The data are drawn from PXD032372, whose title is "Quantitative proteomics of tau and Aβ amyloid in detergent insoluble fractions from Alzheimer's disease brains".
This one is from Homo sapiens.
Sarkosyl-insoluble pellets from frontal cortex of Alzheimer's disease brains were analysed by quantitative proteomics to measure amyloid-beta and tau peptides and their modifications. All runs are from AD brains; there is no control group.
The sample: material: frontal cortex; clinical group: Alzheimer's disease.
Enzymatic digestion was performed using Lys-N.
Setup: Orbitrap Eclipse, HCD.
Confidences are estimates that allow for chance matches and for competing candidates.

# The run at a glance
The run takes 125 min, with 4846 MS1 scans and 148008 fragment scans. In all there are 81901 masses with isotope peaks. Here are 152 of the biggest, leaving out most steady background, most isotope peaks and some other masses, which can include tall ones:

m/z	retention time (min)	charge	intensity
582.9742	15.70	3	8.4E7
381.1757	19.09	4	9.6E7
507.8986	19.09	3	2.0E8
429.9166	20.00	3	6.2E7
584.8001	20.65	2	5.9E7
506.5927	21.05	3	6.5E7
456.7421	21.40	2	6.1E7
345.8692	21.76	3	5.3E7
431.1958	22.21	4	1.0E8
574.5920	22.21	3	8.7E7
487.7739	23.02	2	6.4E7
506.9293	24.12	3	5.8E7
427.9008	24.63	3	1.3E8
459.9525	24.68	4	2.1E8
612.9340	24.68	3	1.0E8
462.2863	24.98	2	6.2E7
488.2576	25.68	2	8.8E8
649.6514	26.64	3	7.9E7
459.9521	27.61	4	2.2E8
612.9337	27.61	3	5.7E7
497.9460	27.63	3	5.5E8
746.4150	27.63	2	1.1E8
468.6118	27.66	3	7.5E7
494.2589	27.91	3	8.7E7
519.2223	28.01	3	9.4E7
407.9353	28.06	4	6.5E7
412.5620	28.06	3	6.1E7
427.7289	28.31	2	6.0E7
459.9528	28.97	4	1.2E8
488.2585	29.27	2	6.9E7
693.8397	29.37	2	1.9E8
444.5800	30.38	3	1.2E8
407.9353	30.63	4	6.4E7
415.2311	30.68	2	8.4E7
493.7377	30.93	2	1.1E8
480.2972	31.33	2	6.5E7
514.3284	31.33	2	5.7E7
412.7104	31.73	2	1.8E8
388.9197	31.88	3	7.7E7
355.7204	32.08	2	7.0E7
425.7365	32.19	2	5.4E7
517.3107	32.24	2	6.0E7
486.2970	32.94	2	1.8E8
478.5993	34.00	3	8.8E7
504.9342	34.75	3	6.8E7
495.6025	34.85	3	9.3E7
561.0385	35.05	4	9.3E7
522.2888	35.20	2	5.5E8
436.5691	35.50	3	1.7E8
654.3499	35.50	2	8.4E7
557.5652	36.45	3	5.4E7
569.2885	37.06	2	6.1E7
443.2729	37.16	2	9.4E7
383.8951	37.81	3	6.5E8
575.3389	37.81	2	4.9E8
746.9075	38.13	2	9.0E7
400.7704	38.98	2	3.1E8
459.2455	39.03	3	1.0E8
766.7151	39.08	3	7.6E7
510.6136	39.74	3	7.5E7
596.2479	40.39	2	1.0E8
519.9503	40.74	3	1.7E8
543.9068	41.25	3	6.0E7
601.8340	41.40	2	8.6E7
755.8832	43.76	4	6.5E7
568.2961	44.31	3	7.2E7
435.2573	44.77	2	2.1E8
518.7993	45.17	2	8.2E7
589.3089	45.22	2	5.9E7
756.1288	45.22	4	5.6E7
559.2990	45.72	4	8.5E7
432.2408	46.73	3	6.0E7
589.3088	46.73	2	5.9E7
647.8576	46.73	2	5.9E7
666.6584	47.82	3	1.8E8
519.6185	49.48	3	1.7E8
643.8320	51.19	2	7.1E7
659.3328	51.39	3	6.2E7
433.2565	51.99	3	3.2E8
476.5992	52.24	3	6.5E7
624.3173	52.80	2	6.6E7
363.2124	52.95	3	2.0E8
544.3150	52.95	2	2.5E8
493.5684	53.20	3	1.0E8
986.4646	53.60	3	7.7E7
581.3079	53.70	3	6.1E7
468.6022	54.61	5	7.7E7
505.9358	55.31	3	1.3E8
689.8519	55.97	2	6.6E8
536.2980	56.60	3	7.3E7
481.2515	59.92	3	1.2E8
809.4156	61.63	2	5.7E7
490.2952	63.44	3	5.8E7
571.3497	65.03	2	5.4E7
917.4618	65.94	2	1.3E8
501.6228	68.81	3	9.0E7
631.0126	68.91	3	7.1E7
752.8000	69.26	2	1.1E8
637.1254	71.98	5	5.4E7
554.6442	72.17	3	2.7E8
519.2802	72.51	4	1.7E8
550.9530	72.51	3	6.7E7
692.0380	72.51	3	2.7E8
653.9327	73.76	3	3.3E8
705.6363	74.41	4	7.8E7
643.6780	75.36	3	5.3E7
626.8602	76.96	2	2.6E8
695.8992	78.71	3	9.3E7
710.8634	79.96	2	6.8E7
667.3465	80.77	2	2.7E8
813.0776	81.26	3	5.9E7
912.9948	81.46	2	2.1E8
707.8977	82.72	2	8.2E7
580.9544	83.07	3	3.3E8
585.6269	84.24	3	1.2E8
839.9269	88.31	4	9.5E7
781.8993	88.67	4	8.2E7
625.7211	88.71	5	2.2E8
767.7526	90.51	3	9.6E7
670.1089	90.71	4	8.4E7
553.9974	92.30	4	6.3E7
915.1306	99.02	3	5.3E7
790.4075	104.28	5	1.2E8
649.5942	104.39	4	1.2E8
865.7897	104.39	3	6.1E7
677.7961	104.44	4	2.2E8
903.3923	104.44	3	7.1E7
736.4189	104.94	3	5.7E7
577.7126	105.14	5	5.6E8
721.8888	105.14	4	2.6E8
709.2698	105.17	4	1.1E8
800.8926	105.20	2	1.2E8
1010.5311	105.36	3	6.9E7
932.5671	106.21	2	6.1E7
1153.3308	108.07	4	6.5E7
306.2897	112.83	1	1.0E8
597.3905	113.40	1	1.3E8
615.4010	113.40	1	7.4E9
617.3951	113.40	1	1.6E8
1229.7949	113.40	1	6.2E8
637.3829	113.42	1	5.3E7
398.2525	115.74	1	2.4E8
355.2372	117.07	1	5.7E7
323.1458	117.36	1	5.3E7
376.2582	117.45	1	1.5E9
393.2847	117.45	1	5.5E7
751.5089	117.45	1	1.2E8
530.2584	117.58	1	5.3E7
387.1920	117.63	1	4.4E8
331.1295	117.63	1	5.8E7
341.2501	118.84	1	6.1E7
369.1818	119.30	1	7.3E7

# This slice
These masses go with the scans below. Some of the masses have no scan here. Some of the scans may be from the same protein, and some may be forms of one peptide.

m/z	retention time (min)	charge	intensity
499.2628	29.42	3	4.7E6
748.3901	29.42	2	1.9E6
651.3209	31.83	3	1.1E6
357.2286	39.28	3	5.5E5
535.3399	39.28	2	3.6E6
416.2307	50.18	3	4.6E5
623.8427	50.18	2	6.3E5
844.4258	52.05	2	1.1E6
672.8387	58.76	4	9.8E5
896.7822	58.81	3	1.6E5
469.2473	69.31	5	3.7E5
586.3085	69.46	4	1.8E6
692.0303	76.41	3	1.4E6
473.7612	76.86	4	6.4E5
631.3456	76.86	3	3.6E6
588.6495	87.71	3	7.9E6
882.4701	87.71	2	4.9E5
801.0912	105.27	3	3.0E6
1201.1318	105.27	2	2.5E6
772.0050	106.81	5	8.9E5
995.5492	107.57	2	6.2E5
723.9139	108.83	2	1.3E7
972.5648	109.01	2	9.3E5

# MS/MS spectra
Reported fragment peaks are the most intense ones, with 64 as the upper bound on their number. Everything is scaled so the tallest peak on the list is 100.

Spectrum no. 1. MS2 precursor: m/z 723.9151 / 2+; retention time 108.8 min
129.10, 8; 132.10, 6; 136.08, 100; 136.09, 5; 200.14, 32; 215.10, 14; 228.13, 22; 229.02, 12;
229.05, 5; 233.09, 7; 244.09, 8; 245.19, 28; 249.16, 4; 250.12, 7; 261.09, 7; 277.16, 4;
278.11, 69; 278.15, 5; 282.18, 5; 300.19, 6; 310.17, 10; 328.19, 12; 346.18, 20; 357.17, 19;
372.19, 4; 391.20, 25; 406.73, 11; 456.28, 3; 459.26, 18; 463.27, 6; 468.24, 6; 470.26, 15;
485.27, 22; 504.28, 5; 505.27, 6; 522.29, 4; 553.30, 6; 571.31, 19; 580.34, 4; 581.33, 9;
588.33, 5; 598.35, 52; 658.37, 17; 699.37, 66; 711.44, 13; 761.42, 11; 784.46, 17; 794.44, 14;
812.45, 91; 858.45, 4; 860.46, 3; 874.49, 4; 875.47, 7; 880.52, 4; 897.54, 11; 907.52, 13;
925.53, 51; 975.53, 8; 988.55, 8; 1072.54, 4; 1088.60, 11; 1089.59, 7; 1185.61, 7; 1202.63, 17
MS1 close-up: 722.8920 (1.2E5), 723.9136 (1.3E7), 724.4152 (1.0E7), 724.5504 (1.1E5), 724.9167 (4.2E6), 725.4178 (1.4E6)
ID: [Acetyl]-ATLKDQLIYNLL (prob. 99%)
From: L-lactate dehydrogenase A chain (LDHA, P00338)
Interpreted peaks: y1+ (132.10), Y immonium (136.08), internal NL-CO (200.14), b2+ (215.10), internal NL (228.13), internal DQ (244.09), y2+ (245.19), internal IY-CO (249.16), internal YN-CO (250.12), internal IY (277.16), internal YN (278.11), a3+ (300.19), b3-H2O+ (310.17), b3+ (328.19), internal DQL (357.17), internal KDQ (372.19), internal IYN (391.20), b7++ (406.73), b4+ (456.28), b8++ (463.27), internal DQLI (470.26), internal LKDQ (485.27), y4-H2O+ (504.28), y4-NH3+ (505.27), y4+ (522.29), b5-H2O+ (553.30), b5+ (571.31), b11++ (658.37), b6+ (699.37), a7+ (784.46), b7-H2O+ (794.44), b7+ (812.45), a8+ (897.54), b8-H2O+ (907.52), b8+ (925.53), b9+ (1088.60), b10-NH3+ (1185.61), b10+ (1202.63)

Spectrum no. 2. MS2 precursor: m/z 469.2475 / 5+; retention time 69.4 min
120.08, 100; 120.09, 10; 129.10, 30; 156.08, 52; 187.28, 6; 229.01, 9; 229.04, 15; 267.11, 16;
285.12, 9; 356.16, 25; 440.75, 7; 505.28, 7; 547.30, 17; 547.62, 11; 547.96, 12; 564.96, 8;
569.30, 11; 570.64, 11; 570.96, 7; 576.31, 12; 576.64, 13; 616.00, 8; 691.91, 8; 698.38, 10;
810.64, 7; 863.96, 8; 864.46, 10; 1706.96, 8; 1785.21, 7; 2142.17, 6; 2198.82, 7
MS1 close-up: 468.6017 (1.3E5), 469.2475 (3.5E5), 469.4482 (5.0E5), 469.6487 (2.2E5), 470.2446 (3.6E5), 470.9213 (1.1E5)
ID: KKDIIKFLQEHGSDSFLAEH (prob. 90%)
From: Peptidyl-prolyl cis-trans isomerase FKBP3 (FKBP3, Q00688)
Interpreted peaks: F immonium (120.08), b2++ (129.10), y1+ (156.08), y2-H2O+ (267.11), y2+ (285.12), y3+ (356.16), b14+++ (547.30), b15+++ (576.31), b15++ (863.96), b15++ 13C (864.46)

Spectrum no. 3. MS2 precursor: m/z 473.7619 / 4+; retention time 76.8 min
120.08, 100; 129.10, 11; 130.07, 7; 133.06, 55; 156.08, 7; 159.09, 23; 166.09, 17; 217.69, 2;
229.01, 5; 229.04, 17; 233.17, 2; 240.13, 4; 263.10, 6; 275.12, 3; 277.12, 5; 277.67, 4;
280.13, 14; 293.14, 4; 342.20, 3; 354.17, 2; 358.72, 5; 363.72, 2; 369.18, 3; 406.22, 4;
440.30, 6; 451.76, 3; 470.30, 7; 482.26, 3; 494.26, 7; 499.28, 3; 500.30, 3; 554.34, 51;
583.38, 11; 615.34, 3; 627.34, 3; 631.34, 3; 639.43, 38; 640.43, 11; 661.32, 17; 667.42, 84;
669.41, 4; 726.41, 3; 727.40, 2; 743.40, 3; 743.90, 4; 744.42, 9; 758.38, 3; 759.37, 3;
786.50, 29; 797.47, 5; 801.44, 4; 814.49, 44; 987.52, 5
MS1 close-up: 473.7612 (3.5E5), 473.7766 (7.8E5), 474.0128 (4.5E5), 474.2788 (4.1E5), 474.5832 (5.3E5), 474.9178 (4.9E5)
ID: KKSADTLWGIQKELQF (prob. 90%)
From: L-lactate dehydrogenase A chain (LDHA, P00338)
Interpreted peaks: F immonium (120.08), b2++ (129.10), W immonium (159.09), y1+ (166.09), y2-NH3+ (277.12), b9++ (494.26), internal IQKE (499.28), b6+ (631.34), b7-H2O+ (726.41), b7-NH3+ (727.40), b13++ (743.40), b7+ (744.42), b9+ (987.52)

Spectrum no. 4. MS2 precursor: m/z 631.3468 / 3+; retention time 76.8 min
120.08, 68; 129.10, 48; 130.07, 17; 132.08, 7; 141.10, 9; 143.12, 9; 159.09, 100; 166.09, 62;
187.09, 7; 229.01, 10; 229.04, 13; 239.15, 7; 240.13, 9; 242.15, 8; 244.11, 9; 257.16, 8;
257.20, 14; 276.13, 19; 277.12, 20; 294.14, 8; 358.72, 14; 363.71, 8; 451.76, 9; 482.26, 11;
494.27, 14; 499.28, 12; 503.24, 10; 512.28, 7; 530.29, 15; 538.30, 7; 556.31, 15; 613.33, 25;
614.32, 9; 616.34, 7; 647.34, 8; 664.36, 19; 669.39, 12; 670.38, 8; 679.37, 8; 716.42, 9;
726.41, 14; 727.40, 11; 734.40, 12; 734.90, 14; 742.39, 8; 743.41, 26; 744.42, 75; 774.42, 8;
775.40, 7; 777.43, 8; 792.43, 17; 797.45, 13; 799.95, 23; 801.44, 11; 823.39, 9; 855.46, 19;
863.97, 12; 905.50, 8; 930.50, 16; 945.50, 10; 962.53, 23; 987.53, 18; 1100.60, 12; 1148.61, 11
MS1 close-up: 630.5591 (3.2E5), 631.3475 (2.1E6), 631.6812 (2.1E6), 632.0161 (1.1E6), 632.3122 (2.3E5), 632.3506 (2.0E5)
Same neutral mass as scan 3, at another charge and at about the same time. Shared peaks include scan 3's b2++, b7+, b9+, b9++, b13++ and y1+.
ID: KKSADTLWGIQKELQF (prob. 99%)
From: L-lactate dehydrogenase A chain (LDHA, P00338)
Interpreted peaks: F immonium (120.08), b2++ (129.10), W immonium (159.09), y1+ (166.09), internal IQ (242.15), internal WG (244.11), internal QK (257.16), b2+ (257.20), y2-H2O+ (276.13), y2-NH3+ (277.12), y2+ (294.14), b7-H2O++ (363.71), b9++ (494.27), internal IQKE (499.28), b5-H2O+ (512.28), b5+ (530.29), b6-H2O+ (613.33), b6-NH3+ (614.32), y5-NH3+ (647.34), y5+ (664.36), b12-NH3++ (670.38), a7+ (716.42), b7-H2O+ (726.41), b7-NH3+ (727.40), b13-H2O++ (734.40), b13-NH3++ (734.90), b13++ (743.41), b7+ (744.42), y6-H2O+ (774.42), y6-NH3+ (775.40), y6+ (792.43), b14++ (799.95), b15-NH3++ (855.46), b15++ (863.97), y7+ (905.50), b8+ (930.50), y8-NH3+ (945.50), y8+ (962.53), b9+ (987.53), b10+ (1100.60), y9+ (1148.61)

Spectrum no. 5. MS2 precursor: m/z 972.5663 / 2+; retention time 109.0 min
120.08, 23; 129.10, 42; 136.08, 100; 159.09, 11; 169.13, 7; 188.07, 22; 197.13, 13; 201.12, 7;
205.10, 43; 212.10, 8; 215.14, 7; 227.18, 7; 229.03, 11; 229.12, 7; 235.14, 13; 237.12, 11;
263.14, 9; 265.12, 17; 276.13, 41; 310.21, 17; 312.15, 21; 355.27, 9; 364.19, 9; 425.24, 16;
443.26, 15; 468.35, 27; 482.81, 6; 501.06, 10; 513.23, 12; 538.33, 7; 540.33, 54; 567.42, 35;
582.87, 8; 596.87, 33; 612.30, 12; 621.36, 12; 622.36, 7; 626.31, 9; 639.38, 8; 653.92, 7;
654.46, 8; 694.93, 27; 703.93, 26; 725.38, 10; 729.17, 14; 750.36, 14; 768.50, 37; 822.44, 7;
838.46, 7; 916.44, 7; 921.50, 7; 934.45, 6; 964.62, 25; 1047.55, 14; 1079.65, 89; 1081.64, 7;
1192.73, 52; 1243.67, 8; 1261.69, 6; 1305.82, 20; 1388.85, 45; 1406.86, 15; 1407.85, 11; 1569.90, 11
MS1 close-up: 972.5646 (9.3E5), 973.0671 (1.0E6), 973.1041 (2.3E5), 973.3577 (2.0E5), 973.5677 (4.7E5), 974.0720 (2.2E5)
ID: KLLIVSNPVDILTYVAW (prob. 85%); KLIIVSNPVDILTYVAW (prob. 15%)
From: L-lactate dehydrogenase A chain (LDHA, P00338) (or a close relative)
Interpreted peaks for the first candidate: Y immonium (136.08), W immonium (159.09), internal PV-CO (169.13), internal PV (197.13), internal DI-CO (201.12), y1+ (205.10), internal NP (212.10), internal LT (215.14), internal LL (227.18), internal DI (229.12), internal YV-CO (235.14), internal TY-CO (237.12), internal YV (263.14), internal TY (265.12), y2+ (276.13), internal PVD (312.15), b3+ (355.27), internal TYV (364.19), internal PVDI (425.24), b4+ (468.35), b9++ (482.81), b10++ (540.33), b5+ (567.42), b11++ (596.87), b13-H2O++ (694.93), b13++ (703.93), b7+ (768.50), b9+ (964.62), b10+ (1079.65), b11+ (1192.73), b12+ (1305.82), b13-H2O+ (1388.85), b13+ (1406.86)

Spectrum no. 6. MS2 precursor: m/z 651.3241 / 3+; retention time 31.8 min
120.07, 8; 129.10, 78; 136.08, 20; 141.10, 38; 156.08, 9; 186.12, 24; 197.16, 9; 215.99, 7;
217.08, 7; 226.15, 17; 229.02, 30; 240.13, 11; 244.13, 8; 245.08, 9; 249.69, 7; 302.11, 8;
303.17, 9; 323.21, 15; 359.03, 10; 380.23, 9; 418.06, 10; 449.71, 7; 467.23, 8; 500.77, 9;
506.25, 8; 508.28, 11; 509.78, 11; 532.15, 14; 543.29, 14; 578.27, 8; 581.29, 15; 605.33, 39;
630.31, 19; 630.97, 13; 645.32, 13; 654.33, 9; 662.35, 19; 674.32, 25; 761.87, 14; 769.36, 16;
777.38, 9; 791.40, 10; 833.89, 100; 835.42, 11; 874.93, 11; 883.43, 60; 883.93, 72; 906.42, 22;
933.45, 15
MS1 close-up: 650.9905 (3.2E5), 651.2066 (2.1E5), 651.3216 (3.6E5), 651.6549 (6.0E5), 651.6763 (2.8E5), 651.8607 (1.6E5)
ID: KETKSEETLDEGPPKYT (prob. 90%)
From: Peptidyl-prolyl cis-trans isomerase FKBP3 (FKBP3, Q00688)
Interpreted peaks: y1+ (120.07), Y immonium (136.08), b2-H2O+ (240.13), y5++ (303.17), internal PPK (323.21), b8++ (467.23), y4+ (508.28), b10++ (581.29), y5+ (605.33), prec-H2O+++ (645.32), y6+ (662.35), b12++ (674.32), y7+ (791.40), b15++ (835.42), y8+ (906.42), b8+ (933.45)

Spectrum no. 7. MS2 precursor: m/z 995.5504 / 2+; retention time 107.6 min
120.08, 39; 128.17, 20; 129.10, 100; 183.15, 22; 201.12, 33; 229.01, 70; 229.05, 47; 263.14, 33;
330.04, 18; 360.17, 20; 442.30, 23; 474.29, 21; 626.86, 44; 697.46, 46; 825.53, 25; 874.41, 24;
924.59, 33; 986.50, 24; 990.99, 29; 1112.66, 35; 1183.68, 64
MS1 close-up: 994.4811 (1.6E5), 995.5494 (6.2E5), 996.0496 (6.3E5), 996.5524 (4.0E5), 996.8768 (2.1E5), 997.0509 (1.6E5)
ID: KITVVGVGAVGMAC[Carbamidomethyl]AISILM (prob. 90%)
From: L-lactate dehydrogenase A chain (LDHA, P00338)
Interpreted peaks: y2+ (263.14), b4+ (442.30), b7+ (697.46), b9+ (825.53), b10+ (924.59), b12+ (1112.66), b13+ (1183.68)

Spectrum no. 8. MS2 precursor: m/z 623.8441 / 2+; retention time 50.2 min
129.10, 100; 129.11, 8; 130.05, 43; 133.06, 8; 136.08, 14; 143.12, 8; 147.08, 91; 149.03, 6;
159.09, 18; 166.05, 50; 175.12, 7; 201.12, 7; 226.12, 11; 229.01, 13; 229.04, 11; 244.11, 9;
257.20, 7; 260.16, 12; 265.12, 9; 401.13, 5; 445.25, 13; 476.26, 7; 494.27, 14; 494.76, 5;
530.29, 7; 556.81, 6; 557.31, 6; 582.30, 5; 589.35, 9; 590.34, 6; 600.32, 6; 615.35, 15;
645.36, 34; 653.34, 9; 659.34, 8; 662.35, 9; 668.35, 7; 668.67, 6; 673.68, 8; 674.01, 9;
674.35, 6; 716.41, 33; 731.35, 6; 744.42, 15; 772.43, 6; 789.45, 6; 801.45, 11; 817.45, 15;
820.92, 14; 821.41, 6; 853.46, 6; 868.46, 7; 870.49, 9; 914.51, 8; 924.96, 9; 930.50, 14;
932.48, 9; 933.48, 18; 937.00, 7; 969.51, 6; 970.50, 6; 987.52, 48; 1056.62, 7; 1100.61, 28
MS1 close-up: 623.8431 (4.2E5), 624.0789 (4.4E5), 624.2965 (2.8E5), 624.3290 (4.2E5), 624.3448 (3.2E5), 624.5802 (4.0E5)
Relative to scan 3, this peptide measures about 645.34 Da lighter. Shared peaks include that scan's b7+, b9+ and b9++.
ID: KKSADTLWGIQ (prob. 99%)
From: L-lactate dehydrogenase A chain (LDHA, P00338)
Interpreted peaks: y1-NH3+ (130.05), y1+ (147.08), W immonium (159.09), b2+ (257.20), y2+ (260.16), b9++ (494.27), b5+ (530.29), b7+ (744.42), b8+ (930.50), b9-H2O+ (969.51), b9-NH3+ (970.50), b9+ (987.52), b10+ (1100.61)

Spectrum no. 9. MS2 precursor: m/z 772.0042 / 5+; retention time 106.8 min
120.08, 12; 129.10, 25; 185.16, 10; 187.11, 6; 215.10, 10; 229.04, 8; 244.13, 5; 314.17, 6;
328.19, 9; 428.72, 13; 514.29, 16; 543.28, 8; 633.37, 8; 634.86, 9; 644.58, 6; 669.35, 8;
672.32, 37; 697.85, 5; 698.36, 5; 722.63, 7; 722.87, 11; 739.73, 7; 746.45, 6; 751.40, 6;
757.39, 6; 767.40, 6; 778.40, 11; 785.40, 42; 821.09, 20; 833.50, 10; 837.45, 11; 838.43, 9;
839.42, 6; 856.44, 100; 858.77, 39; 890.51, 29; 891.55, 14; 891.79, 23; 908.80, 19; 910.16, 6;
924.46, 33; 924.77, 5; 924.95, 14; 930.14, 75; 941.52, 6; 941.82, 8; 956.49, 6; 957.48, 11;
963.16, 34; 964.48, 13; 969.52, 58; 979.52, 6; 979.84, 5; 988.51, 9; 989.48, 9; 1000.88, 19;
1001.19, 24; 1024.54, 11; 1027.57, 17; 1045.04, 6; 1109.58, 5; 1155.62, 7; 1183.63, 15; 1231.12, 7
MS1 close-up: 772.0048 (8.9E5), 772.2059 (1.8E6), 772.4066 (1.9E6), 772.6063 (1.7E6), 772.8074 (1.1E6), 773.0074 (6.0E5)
ID: KDLADELALVDVIEDKLKGEM[Oxidation]MDLQHGSLFLRTP (prob. 50%); KDLADELALVDVIEDKLKGEMM[Oxidation]DLQHGSLFLRTP (prob. 45%)
From: L-lactate dehydrogenase A chain (LDHA, P00338)
Interpreted peaks for the first candidate: F immonium (120.08), internal VD-CO (187.11), internal VD (215.10), b2+ (244.13), internal ELA (314.17), internal LVD (328.19), b8++ (428.72), y9++ (514.29), b5+ (543.28), y5+ (633.37), y11++ (634.86), b6+ (672.32), y19+++ (739.73), y6+ (746.45), b7-H2O+ (767.40), b7+ (785.40), y21+++ (821.09), y7+ (833.50), b8-H2O+ (838.43), b8-NH3+ (839.42), b8+ (856.44), y22+++ (858.77), y8+ (890.51), y23+++ (891.79), y16++ (924.46), y24+++ (930.14), a9+ (941.52), y17-CH4SO++ (956.49), y25+++ (963.16), b9+ (969.52), y17++ (988.51), b26+++ (989.48), y27+++ (1024.54), y9+ (1027.57), y18++ (1045.04), y10+ (1155.62), b11+ (1183.63), y21++ (1231.12)

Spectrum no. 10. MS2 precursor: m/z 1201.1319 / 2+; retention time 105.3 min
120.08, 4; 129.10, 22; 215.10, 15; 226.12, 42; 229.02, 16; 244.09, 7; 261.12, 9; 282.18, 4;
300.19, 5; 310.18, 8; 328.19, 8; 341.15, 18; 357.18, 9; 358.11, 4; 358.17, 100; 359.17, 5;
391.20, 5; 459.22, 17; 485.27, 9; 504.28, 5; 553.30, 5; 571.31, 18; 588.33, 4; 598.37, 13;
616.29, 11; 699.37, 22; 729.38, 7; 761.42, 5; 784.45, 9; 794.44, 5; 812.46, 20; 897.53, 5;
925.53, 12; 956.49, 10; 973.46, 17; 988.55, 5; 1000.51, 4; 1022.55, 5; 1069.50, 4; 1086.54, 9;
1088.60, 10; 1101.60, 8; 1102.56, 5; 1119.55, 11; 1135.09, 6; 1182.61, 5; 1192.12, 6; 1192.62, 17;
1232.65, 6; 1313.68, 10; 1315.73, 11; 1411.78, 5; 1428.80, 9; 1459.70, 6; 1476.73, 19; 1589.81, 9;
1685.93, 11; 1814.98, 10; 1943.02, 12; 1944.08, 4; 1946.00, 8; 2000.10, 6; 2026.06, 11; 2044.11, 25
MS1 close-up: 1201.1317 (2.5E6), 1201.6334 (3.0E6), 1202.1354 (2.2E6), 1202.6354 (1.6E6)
Against scan 1, this peptide measures about 954.43 Da heavier. Recurring here: scan 1's b2+, b3+, b5+, b6+, b7+, b8+ and b9+. Shifted by that mass: scan 1's y1+ to 1086.54 (y9+ here), y4+ to 1476.73 (y12+ here).
ID: [Acetyl]-ATLKDQLIYNLLKEEQTPQN (prob. 99%)
From: L-lactate dehydrogenase A chain (LDHA, P00338)
Interpreted peaks: b2+ (215.10), internal PQ (226.12), y2-NH3+ (244.09), y2+ (261.12), a3+ (300.19), b3-H2O+ (310.18), b3+ (328.19), y3-NH3+ (341.15), internal DQL (357.18), y3+ (358.17), internal IYN (391.20), y4+ (459.22), internal LKDQ (485.27), internal LIYN (504.28), b5-H2O+ (553.30), b5+ (571.31), b6+ (699.37), a7+ (784.45), b7-H2O+ (794.44), b7+ (812.46), b8+ (925.53), y8+ (973.46), b17++ (1022.55), y9-NH3+ (1069.50), y9+ (1086.54), b9+ (1088.60), b19++ (1135.09), y10-NH3+ (1182.61), prec-H2O++ (1192.12), prec-NH3++ (1192.62), y11+ (1313.68), b11+ (1315.73), b12-NH3+ (1411.78), b12+ (1428.80), y12-NH3+ (1459.70), y12+ (1476.73), y13+ (1589.81), b14+ (1685.93), b15+ (1814.98), b16+ (1943.02), y16+ (1946.00), b17-H2O+ (2026.06), b17+ (2044.11)

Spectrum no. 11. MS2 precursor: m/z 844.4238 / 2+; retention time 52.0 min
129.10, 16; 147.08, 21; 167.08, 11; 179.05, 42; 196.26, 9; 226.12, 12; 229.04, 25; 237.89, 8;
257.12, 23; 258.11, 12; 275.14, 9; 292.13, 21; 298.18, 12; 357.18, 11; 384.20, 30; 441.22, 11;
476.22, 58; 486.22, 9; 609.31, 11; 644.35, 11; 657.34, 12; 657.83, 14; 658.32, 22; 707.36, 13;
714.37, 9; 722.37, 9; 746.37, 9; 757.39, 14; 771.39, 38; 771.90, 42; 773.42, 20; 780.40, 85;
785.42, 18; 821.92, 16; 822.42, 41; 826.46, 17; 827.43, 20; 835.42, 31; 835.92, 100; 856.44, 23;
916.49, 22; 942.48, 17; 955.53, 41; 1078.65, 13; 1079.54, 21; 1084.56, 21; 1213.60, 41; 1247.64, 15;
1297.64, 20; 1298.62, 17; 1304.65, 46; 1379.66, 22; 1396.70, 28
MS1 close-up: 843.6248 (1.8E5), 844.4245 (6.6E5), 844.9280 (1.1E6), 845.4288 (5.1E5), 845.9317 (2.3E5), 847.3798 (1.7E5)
ID: [Acetyl]-ANRGPAYGLSREVQQ (prob. 90%)
From: Transgelin-2 (TAGLN2, P37802)
Interpreted peaks: y1+ (147.08), internal GPA (226.12), y2-H2O+ (257.12), y2-NH3+ (258.11), y2+ (275.14), y3-NH3+ (357.18), b3+ (384.20), b4+ (441.22), y4-NH3+ (486.22), b6+ (609.31), b12++ (657.83), b12++ 13C (658.32), b13++ (707.36), y13-NH3++ (722.37), y6+ (746.37), b14++ (771.39), prec-H2O++ (835.42), prec-NH3++ (835.92), y8+ (916.49), b9+ (942.48), y9+ (1079.54), y11+ (1247.64), b12-NH3+ (1297.64), y12+ (1304.65), b13-NH3+ (1396.70)
Apparently also in the isolation window: KAVTEGAQAVEEPSIC[Carbamidomethyl]/2 at m/z 844.91, with y1+ (179.05), y2+ (292.13), y4+ (476.22), b8+ (785.42), b9+ (856.44), b11+ (1084.56), b12+ (1213.60)

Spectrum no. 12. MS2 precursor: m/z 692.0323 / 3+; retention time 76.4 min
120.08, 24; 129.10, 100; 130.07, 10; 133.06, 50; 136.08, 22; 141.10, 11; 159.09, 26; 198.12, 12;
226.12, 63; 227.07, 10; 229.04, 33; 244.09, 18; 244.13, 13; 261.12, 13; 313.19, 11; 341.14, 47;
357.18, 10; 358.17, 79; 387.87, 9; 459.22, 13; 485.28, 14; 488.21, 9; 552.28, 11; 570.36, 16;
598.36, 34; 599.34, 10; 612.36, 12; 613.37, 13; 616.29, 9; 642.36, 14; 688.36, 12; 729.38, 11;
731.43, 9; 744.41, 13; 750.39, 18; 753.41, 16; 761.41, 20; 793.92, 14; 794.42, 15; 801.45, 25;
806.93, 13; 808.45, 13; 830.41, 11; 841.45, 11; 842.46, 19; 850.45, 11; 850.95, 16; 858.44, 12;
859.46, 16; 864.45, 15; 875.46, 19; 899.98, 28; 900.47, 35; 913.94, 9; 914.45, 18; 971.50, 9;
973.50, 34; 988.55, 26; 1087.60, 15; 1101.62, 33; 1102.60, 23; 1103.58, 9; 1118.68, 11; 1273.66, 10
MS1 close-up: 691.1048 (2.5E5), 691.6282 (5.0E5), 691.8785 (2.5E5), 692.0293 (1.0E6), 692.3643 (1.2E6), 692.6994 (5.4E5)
Compared with scan 10, the neutral mass is about 327.17 Da lighter. Recurring here: that scan's y2+, y3+ and y4+. Moved by the same mass: scan 10's b5+ to 244.13 (b2+ here), b7+ to 485.28 (b4+ here), b8+ to 598.36 (b5+ here), b9+ to 761.41 (b6+ here), b11+ to 988.55 (b8+ here).
ID: KDQLIYNLLKEEQTPQN (prob. 99%)
From: L-lactate dehydrogenase A chain (LDHA, P00338)
Interpreted peaks: y1+ (133.06), Y immonium (136.08), b2-H2O+ (226.12), y2-NH3+ (244.09), b2+ (244.13), y2+ (261.12), y3-NH3+ (341.14), internal DQL (357.18), y3+ (358.17), y4+ (459.22), b4+ (485.28), a5+ (570.36), b5+ (598.36), b12++ (744.41), b6+ (761.41), b13++ (808.45), b14-NH3++ (850.45), b14-NH3++ 13C (850.95), b7-NH3+ (858.44), b7+ (875.46), b16++ (971.50), y16++ (973.50), b8+ (988.55), b9+ (1101.62)

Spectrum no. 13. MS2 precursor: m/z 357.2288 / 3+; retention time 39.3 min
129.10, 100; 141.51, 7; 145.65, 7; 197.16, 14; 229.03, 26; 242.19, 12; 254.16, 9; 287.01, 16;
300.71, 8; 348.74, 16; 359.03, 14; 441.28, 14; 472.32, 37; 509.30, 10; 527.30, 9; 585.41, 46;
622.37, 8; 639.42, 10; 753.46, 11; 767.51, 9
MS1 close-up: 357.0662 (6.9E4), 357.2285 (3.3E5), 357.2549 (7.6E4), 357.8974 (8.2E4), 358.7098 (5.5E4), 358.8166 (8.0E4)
ID: KLLGNIKNVA (prob. 90%)
From: Peptidyl-prolyl cis-trans isomerase FKBP3 (FKBP3, Q00688)
Interpreted peaks: b2+ (242.19), b8++ (441.28), b5-NH3+ (509.30), b6+ (639.42), b7+ (767.51)

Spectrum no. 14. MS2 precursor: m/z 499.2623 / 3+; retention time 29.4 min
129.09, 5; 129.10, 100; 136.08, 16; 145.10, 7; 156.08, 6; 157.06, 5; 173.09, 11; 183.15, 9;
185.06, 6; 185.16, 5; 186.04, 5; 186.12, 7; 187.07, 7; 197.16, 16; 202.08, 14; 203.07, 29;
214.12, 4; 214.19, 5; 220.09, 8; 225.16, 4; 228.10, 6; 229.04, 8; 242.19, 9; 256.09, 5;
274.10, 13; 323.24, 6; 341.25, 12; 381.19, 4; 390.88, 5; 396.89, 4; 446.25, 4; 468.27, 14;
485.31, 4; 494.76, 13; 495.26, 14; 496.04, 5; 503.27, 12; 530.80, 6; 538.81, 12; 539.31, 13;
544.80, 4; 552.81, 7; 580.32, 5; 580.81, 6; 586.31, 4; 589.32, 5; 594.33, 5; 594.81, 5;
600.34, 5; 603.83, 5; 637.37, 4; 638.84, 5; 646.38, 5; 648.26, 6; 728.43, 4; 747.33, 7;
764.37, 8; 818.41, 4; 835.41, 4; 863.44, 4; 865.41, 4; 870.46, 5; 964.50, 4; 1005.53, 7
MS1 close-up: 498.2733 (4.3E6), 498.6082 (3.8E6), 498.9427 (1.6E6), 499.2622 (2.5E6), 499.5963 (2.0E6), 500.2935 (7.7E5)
ID: KIVSGKDYNVTANS (prob. 99%)
From: L-lactate dehydrogenase A chain (LDHA, P00338)
Interpreted peaks: Y immonium (136.08), y2-H2O+ (202.08), y2-NH3+ (203.07), a2+ (214.19), y2+ (220.09), b2-NH3+ (225.16), b2+ (242.19), y3-NH3+ (274.10), b3-H2O+ (323.24), b3+ (341.25), b8++ (446.25), b5+ (485.31), b9-NH3++ (494.76), b9-NH3++ 13C (495.26), b9++ (503.27), b10++ (552.81), b11-H2O++ (594.33), b11-NH3++ (594.81), b12++ (638.84), b7+ (728.43), b9+ (1005.53)

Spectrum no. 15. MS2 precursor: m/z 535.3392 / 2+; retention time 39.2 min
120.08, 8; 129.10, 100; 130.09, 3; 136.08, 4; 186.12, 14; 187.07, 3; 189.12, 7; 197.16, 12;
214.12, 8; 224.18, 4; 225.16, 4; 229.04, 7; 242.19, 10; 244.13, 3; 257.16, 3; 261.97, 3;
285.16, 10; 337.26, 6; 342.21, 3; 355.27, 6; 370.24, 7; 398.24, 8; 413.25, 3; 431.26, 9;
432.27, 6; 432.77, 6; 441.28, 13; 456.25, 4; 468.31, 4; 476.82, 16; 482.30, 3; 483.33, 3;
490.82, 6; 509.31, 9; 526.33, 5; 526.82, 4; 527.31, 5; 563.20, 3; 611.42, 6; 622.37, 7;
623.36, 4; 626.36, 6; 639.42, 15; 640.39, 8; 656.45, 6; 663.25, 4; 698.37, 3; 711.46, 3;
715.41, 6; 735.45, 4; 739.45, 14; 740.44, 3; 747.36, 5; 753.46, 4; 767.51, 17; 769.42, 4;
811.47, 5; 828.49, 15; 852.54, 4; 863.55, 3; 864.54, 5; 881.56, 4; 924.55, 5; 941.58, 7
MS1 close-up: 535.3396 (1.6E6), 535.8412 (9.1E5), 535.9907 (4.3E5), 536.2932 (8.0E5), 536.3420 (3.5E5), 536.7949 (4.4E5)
The same neutral mass as scan 13, at another charge and at about the same time. Recurring here: scan 13's b2+, b6+, b7+ and b8++.
ID: KLLGNIKNVA (prob. 99%)
From: Peptidyl-prolyl cis-trans isomerase FKBP3 (FKBP3, Q00688)
Interpreted peaks: y2+ (189.12), b2-H2O+ (224.18), b2-NH3+ (225.16), b2+ (242.19), y3-H2O+ (285.16), b3-H2O+ (337.26), internal KNV (342.21), b3+ (355.27), internal LLGN (398.24), y4-H2O+ (413.25), y4+ (431.26), b8-H2O++ (432.27), b8-NH3++ (432.77), b8++ (441.28), b9-NH3++ (482.30), b9++ (490.82), b5-NH3+ (509.31), b5+ (526.33), prec-NH3++ (526.82), y5-NH3+ (527.31), a6+ (611.42), b6+ (639.42), y7+ (715.41), b7+ (767.51), y8-NH3+ (811.47), y8+ (828.49), b8+ (881.56), y9-NH3+ (924.55), y9+ (941.58)

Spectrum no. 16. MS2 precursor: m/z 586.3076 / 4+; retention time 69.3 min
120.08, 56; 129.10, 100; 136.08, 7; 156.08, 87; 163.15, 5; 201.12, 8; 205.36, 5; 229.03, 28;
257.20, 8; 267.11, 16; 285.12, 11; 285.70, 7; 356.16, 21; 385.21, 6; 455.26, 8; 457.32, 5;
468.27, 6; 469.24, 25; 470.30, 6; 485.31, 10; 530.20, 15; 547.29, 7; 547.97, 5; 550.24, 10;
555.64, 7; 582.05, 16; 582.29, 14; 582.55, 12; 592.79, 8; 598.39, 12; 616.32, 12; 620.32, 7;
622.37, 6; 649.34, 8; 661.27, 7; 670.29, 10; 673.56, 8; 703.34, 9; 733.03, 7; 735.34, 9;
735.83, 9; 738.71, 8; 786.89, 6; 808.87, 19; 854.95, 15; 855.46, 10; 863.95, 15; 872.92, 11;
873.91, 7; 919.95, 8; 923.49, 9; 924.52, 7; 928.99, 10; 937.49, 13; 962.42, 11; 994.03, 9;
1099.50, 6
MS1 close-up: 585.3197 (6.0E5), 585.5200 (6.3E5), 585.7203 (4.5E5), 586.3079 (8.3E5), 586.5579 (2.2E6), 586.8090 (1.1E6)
The same neutral mass as scan 2, in a different charge state and at about the same time. The peaks in common include scan 2's b2++, b14+++, b15++, y1+, y2+ and y3+.
ID: KKDIIKFLQEHGSDSFLAEH (prob. 99%)
From: Peptidyl-prolyl cis-trans isomerase FKBP3 (FKBP3, Q00688)
Interpreted peaks: F immonium (120.08), b2++ (129.10), y1+ (156.08), b2+ (257.20), y2-H2O+ (267.11), y2+ (285.12), y3+ (356.16), b4-NH3+ (468.27), y4+ (469.24), b4+ (485.31), b14+++ (547.29), y10++ (550.24), prec-NH3++++ (582.05), b5+ (598.39), y5+ (616.32), b10++ (622.37), y6+ (703.34), y13++ (735.34), y19+++ (738.71), y14++ (808.87), b15-H2O++ (854.95), b15++ (863.95), y15++ (872.92), b16-NH3++ (928.99), b16++ (937.49), y9+ (962.42), b17++ (994.03)

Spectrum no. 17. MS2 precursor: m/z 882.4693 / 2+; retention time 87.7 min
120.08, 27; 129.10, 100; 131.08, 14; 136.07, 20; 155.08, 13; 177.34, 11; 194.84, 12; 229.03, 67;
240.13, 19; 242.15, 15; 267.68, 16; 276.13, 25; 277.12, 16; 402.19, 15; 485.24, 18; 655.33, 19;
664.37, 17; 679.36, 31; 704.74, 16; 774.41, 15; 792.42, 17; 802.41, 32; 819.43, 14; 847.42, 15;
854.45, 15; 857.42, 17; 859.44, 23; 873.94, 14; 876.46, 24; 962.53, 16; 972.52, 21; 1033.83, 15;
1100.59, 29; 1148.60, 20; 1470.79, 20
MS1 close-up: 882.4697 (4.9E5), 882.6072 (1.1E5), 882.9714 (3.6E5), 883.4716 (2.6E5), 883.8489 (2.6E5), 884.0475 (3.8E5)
Compared with scan 4, the neutral mass is about 128.09 Da lighter. Recurring here: scan 4's y5+, y6+, y8+ and y9+. Moved by the same mass, divided by the ion's charge: scan 4's b5+ to 402.19 (b4+ here), b8+ to 802.41 (b7+ here), b9+ to 859.44 (b8+ here), b10+ to 972.52 (b9+ here), b13++ to 679.36 (b12++ here).
ID: KSADTLWGIQKELQF (prob. 99%)
From: L-lactate dehydrogenase A chain (LDHA, P00338)
Interpreted peaks: F immonium (120.08), internal IQ (242.15), y2-H2O+ (276.13), y2-NH3+ (277.12), b4+ (402.19), b5-H2O+ (485.24), y5+ (664.37), b12++ (679.36), y6-H2O+ (774.41), y6+ (792.42), b7+ (802.41), b8+ (859.44), y8+ (962.53), b9+ (972.52), b10+ (1100.59), y9+ (1148.60), b13+ (1470.79)

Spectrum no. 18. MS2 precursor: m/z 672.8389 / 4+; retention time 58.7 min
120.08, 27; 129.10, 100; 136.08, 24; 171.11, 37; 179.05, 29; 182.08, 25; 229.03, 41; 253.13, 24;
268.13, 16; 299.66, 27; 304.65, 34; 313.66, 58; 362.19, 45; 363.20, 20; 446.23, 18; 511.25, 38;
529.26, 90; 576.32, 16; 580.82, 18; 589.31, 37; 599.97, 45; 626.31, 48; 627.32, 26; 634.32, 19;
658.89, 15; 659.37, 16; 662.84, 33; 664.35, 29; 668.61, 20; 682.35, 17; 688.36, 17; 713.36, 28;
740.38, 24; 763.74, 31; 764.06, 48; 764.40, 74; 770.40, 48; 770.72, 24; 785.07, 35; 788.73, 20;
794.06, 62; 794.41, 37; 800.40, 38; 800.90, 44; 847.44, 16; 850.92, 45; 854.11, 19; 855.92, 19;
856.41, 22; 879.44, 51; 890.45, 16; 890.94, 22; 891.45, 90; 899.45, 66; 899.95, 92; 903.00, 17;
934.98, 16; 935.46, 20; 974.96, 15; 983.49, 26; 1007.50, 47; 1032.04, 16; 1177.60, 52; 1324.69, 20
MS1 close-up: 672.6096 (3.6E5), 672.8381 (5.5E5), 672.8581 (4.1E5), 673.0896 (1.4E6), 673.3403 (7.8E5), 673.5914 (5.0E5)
ID: KEPSSPPPAPTSSTFGLQDGNLRAPH (prob. 99%)
From: MICOS complex subunit MIC25 (CHCHD6, Q9BRQ6)
Interpreted peaks: F immonium (120.08), internal GL (171.11), y2+ (253.13), b6-H2O++ (304.65), b6++ (313.66), b7++ (362.19), internal PPPA (363.20), b9++ (446.23), b5-H2O+ (511.25), b5+ (529.26), y5-NH3+ (576.32), y11++ (589.31), y17+++ (599.97), b6+ (626.31), y12++ (662.84), y20+++ (688.36), y13++ (713.36), y7+ (764.40), y15++ (800.40), y15++ 13C (800.90), y16++ (850.92), y8+ (879.44), y17-H2O++ (890.45), y17-NH3++ (890.94), b9+ (891.45), y17++ (899.45), y17++ 13C (899.95), y18++ (934.98), y19-NH3++ (974.96), y19++ (983.49), y9+ (1007.50), y20++ (1032.04), y11+ (1177.60), y12+ (1324.69)

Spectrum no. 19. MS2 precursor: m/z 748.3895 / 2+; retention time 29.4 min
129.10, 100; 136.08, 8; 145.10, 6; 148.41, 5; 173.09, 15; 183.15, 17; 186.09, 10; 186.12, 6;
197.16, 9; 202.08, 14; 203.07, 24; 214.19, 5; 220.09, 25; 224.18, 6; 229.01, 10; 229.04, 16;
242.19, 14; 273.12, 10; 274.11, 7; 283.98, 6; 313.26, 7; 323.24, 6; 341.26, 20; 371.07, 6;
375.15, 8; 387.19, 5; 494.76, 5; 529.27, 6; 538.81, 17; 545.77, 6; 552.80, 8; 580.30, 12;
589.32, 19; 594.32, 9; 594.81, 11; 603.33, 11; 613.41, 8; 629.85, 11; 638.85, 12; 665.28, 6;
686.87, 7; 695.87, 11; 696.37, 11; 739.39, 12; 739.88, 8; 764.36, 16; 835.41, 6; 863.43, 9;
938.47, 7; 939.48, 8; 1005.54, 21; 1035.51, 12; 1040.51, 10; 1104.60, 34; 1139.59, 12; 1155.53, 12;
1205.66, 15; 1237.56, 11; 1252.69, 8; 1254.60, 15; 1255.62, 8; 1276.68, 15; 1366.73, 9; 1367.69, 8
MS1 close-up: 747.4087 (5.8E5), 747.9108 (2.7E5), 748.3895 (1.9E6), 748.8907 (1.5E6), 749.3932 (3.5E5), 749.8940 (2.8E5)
Same neutral mass as scan 14, in a different charge state and at about the same time. The peaks in common include that scan's b2+, b3+, b9+, b10++, b12++ and y2+.
ID: KIVSGKDYNVTANS (prob. 99%)
From: L-lactate dehydrogenase A chain (LDHA, P00338)
Interpreted peaks: Y immonium (136.08), internal TA-CO (145.10), internal TA (173.09), internal AN (186.09), internal GK (186.12), y2-H2O+ (202.08), y2-NH3+ (203.07), a2+ (214.19), y2+ (220.09), b2-H2O+ (224.18), b2+ (242.19), y3-H2O+ (273.12), y3-NH3+ (274.11), a3+ (313.26), b3-H2O+ (323.24), b3+ (341.26), y4-NH3+ (375.15), b9-NH3++ (494.76), b10++ (552.80), b11-H2O++ (594.32), b11-NH3++ (594.81), b11++ (603.33), b6+ (613.41), b12-H2O++ (629.85), b12++ (638.85), b13-H2O++ (686.87), b13++ (695.87), b13++ 13C (696.37), prec-H2O++ (739.39), prec-NH3++ (739.88), b9+ (1005.54), b10+ (1104.60), y11+ (1155.53), b11+ (1205.66), y12-NH3+ (1237.56), y12+ (1254.60), b12+ (1276.68), y13+ (1367.69)

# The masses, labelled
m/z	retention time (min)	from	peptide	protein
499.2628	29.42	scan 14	KIVSGKDYNVTANS	LDHA
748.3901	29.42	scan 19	KIVSGKDYNVTANS	LDHA
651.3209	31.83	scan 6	KETKSEETLDEGPPKYT	FKBP3
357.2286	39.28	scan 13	KLLGNIKNVA	FKBP3
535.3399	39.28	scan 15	KLLGNIKNVA	FKBP3
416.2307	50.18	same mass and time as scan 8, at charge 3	KKSADTLWGIQ	LDHA
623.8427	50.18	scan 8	KKSADTLWGIQ	LDHA
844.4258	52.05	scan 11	[Acetyl]-ANRGPAYGLSREVQQ	TAGLN2
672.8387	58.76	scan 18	KEPSSPPPAPTSSTFGLQDGNLRAPH	CHCHD6
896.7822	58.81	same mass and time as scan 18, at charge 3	KEPSSPPPAPTSSTFGLQDGNLRAPH	CHCHD6
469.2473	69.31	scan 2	KKDIIKFLQEHGSDSFLAEH	FKBP3
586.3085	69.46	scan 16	KKDIIKFLQEHGSDSFLAEH	FKBP3
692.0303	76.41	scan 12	KDQLIYNLLKEEQTPQN	LDHA
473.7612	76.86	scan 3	KKSADTLWGIQKELQF	LDHA
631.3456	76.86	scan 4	KKSADTLWGIQKELQF	LDHA
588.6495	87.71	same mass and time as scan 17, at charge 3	KSADTLWGIQKELQF	LDHA
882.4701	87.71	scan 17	KSADTLWGIQKELQF	LDHA
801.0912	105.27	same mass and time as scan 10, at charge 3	[Acetyl]-ATLKDQLIYNLLKEEQTPQN	LDHA
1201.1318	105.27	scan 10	[Acetyl]-ATLKDQLIYNLLKEEQTPQN	LDHA
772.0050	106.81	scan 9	KDLADELALVDVIEDKLKGEM[Oxidation]MDLQHGSLFLRTP (site uncertain)	LDHA
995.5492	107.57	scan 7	KITVVGVGAVGMAC[Carbamidomethyl]AISILM	LDHA
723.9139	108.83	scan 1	[Acetyl]-ATLKDQLIYNLL	LDHA
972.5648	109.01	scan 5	KLLIVSNPVDILTYVAW	LDHA (or a close relative)

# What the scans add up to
- Scans 1, 3, 4, 5, 7, 8, 9, 10, 12, 14, 17 and 19: 10 peptides of L-lactate dehydrogenase A chain (LDHA, P00338). These scans cover residues 2-89, 132-148 and 317-332 of its 332 residues. 1 of the peptides could also come from a close relative.
- Scans 2, 6, 13, 15 and 16: 3 peptides of Peptidyl-prolyl cis-trans isomerase FKBP3 (FKBP3, Q00688). These scans cover residues 22-51 and 96-112 of its 224 residues.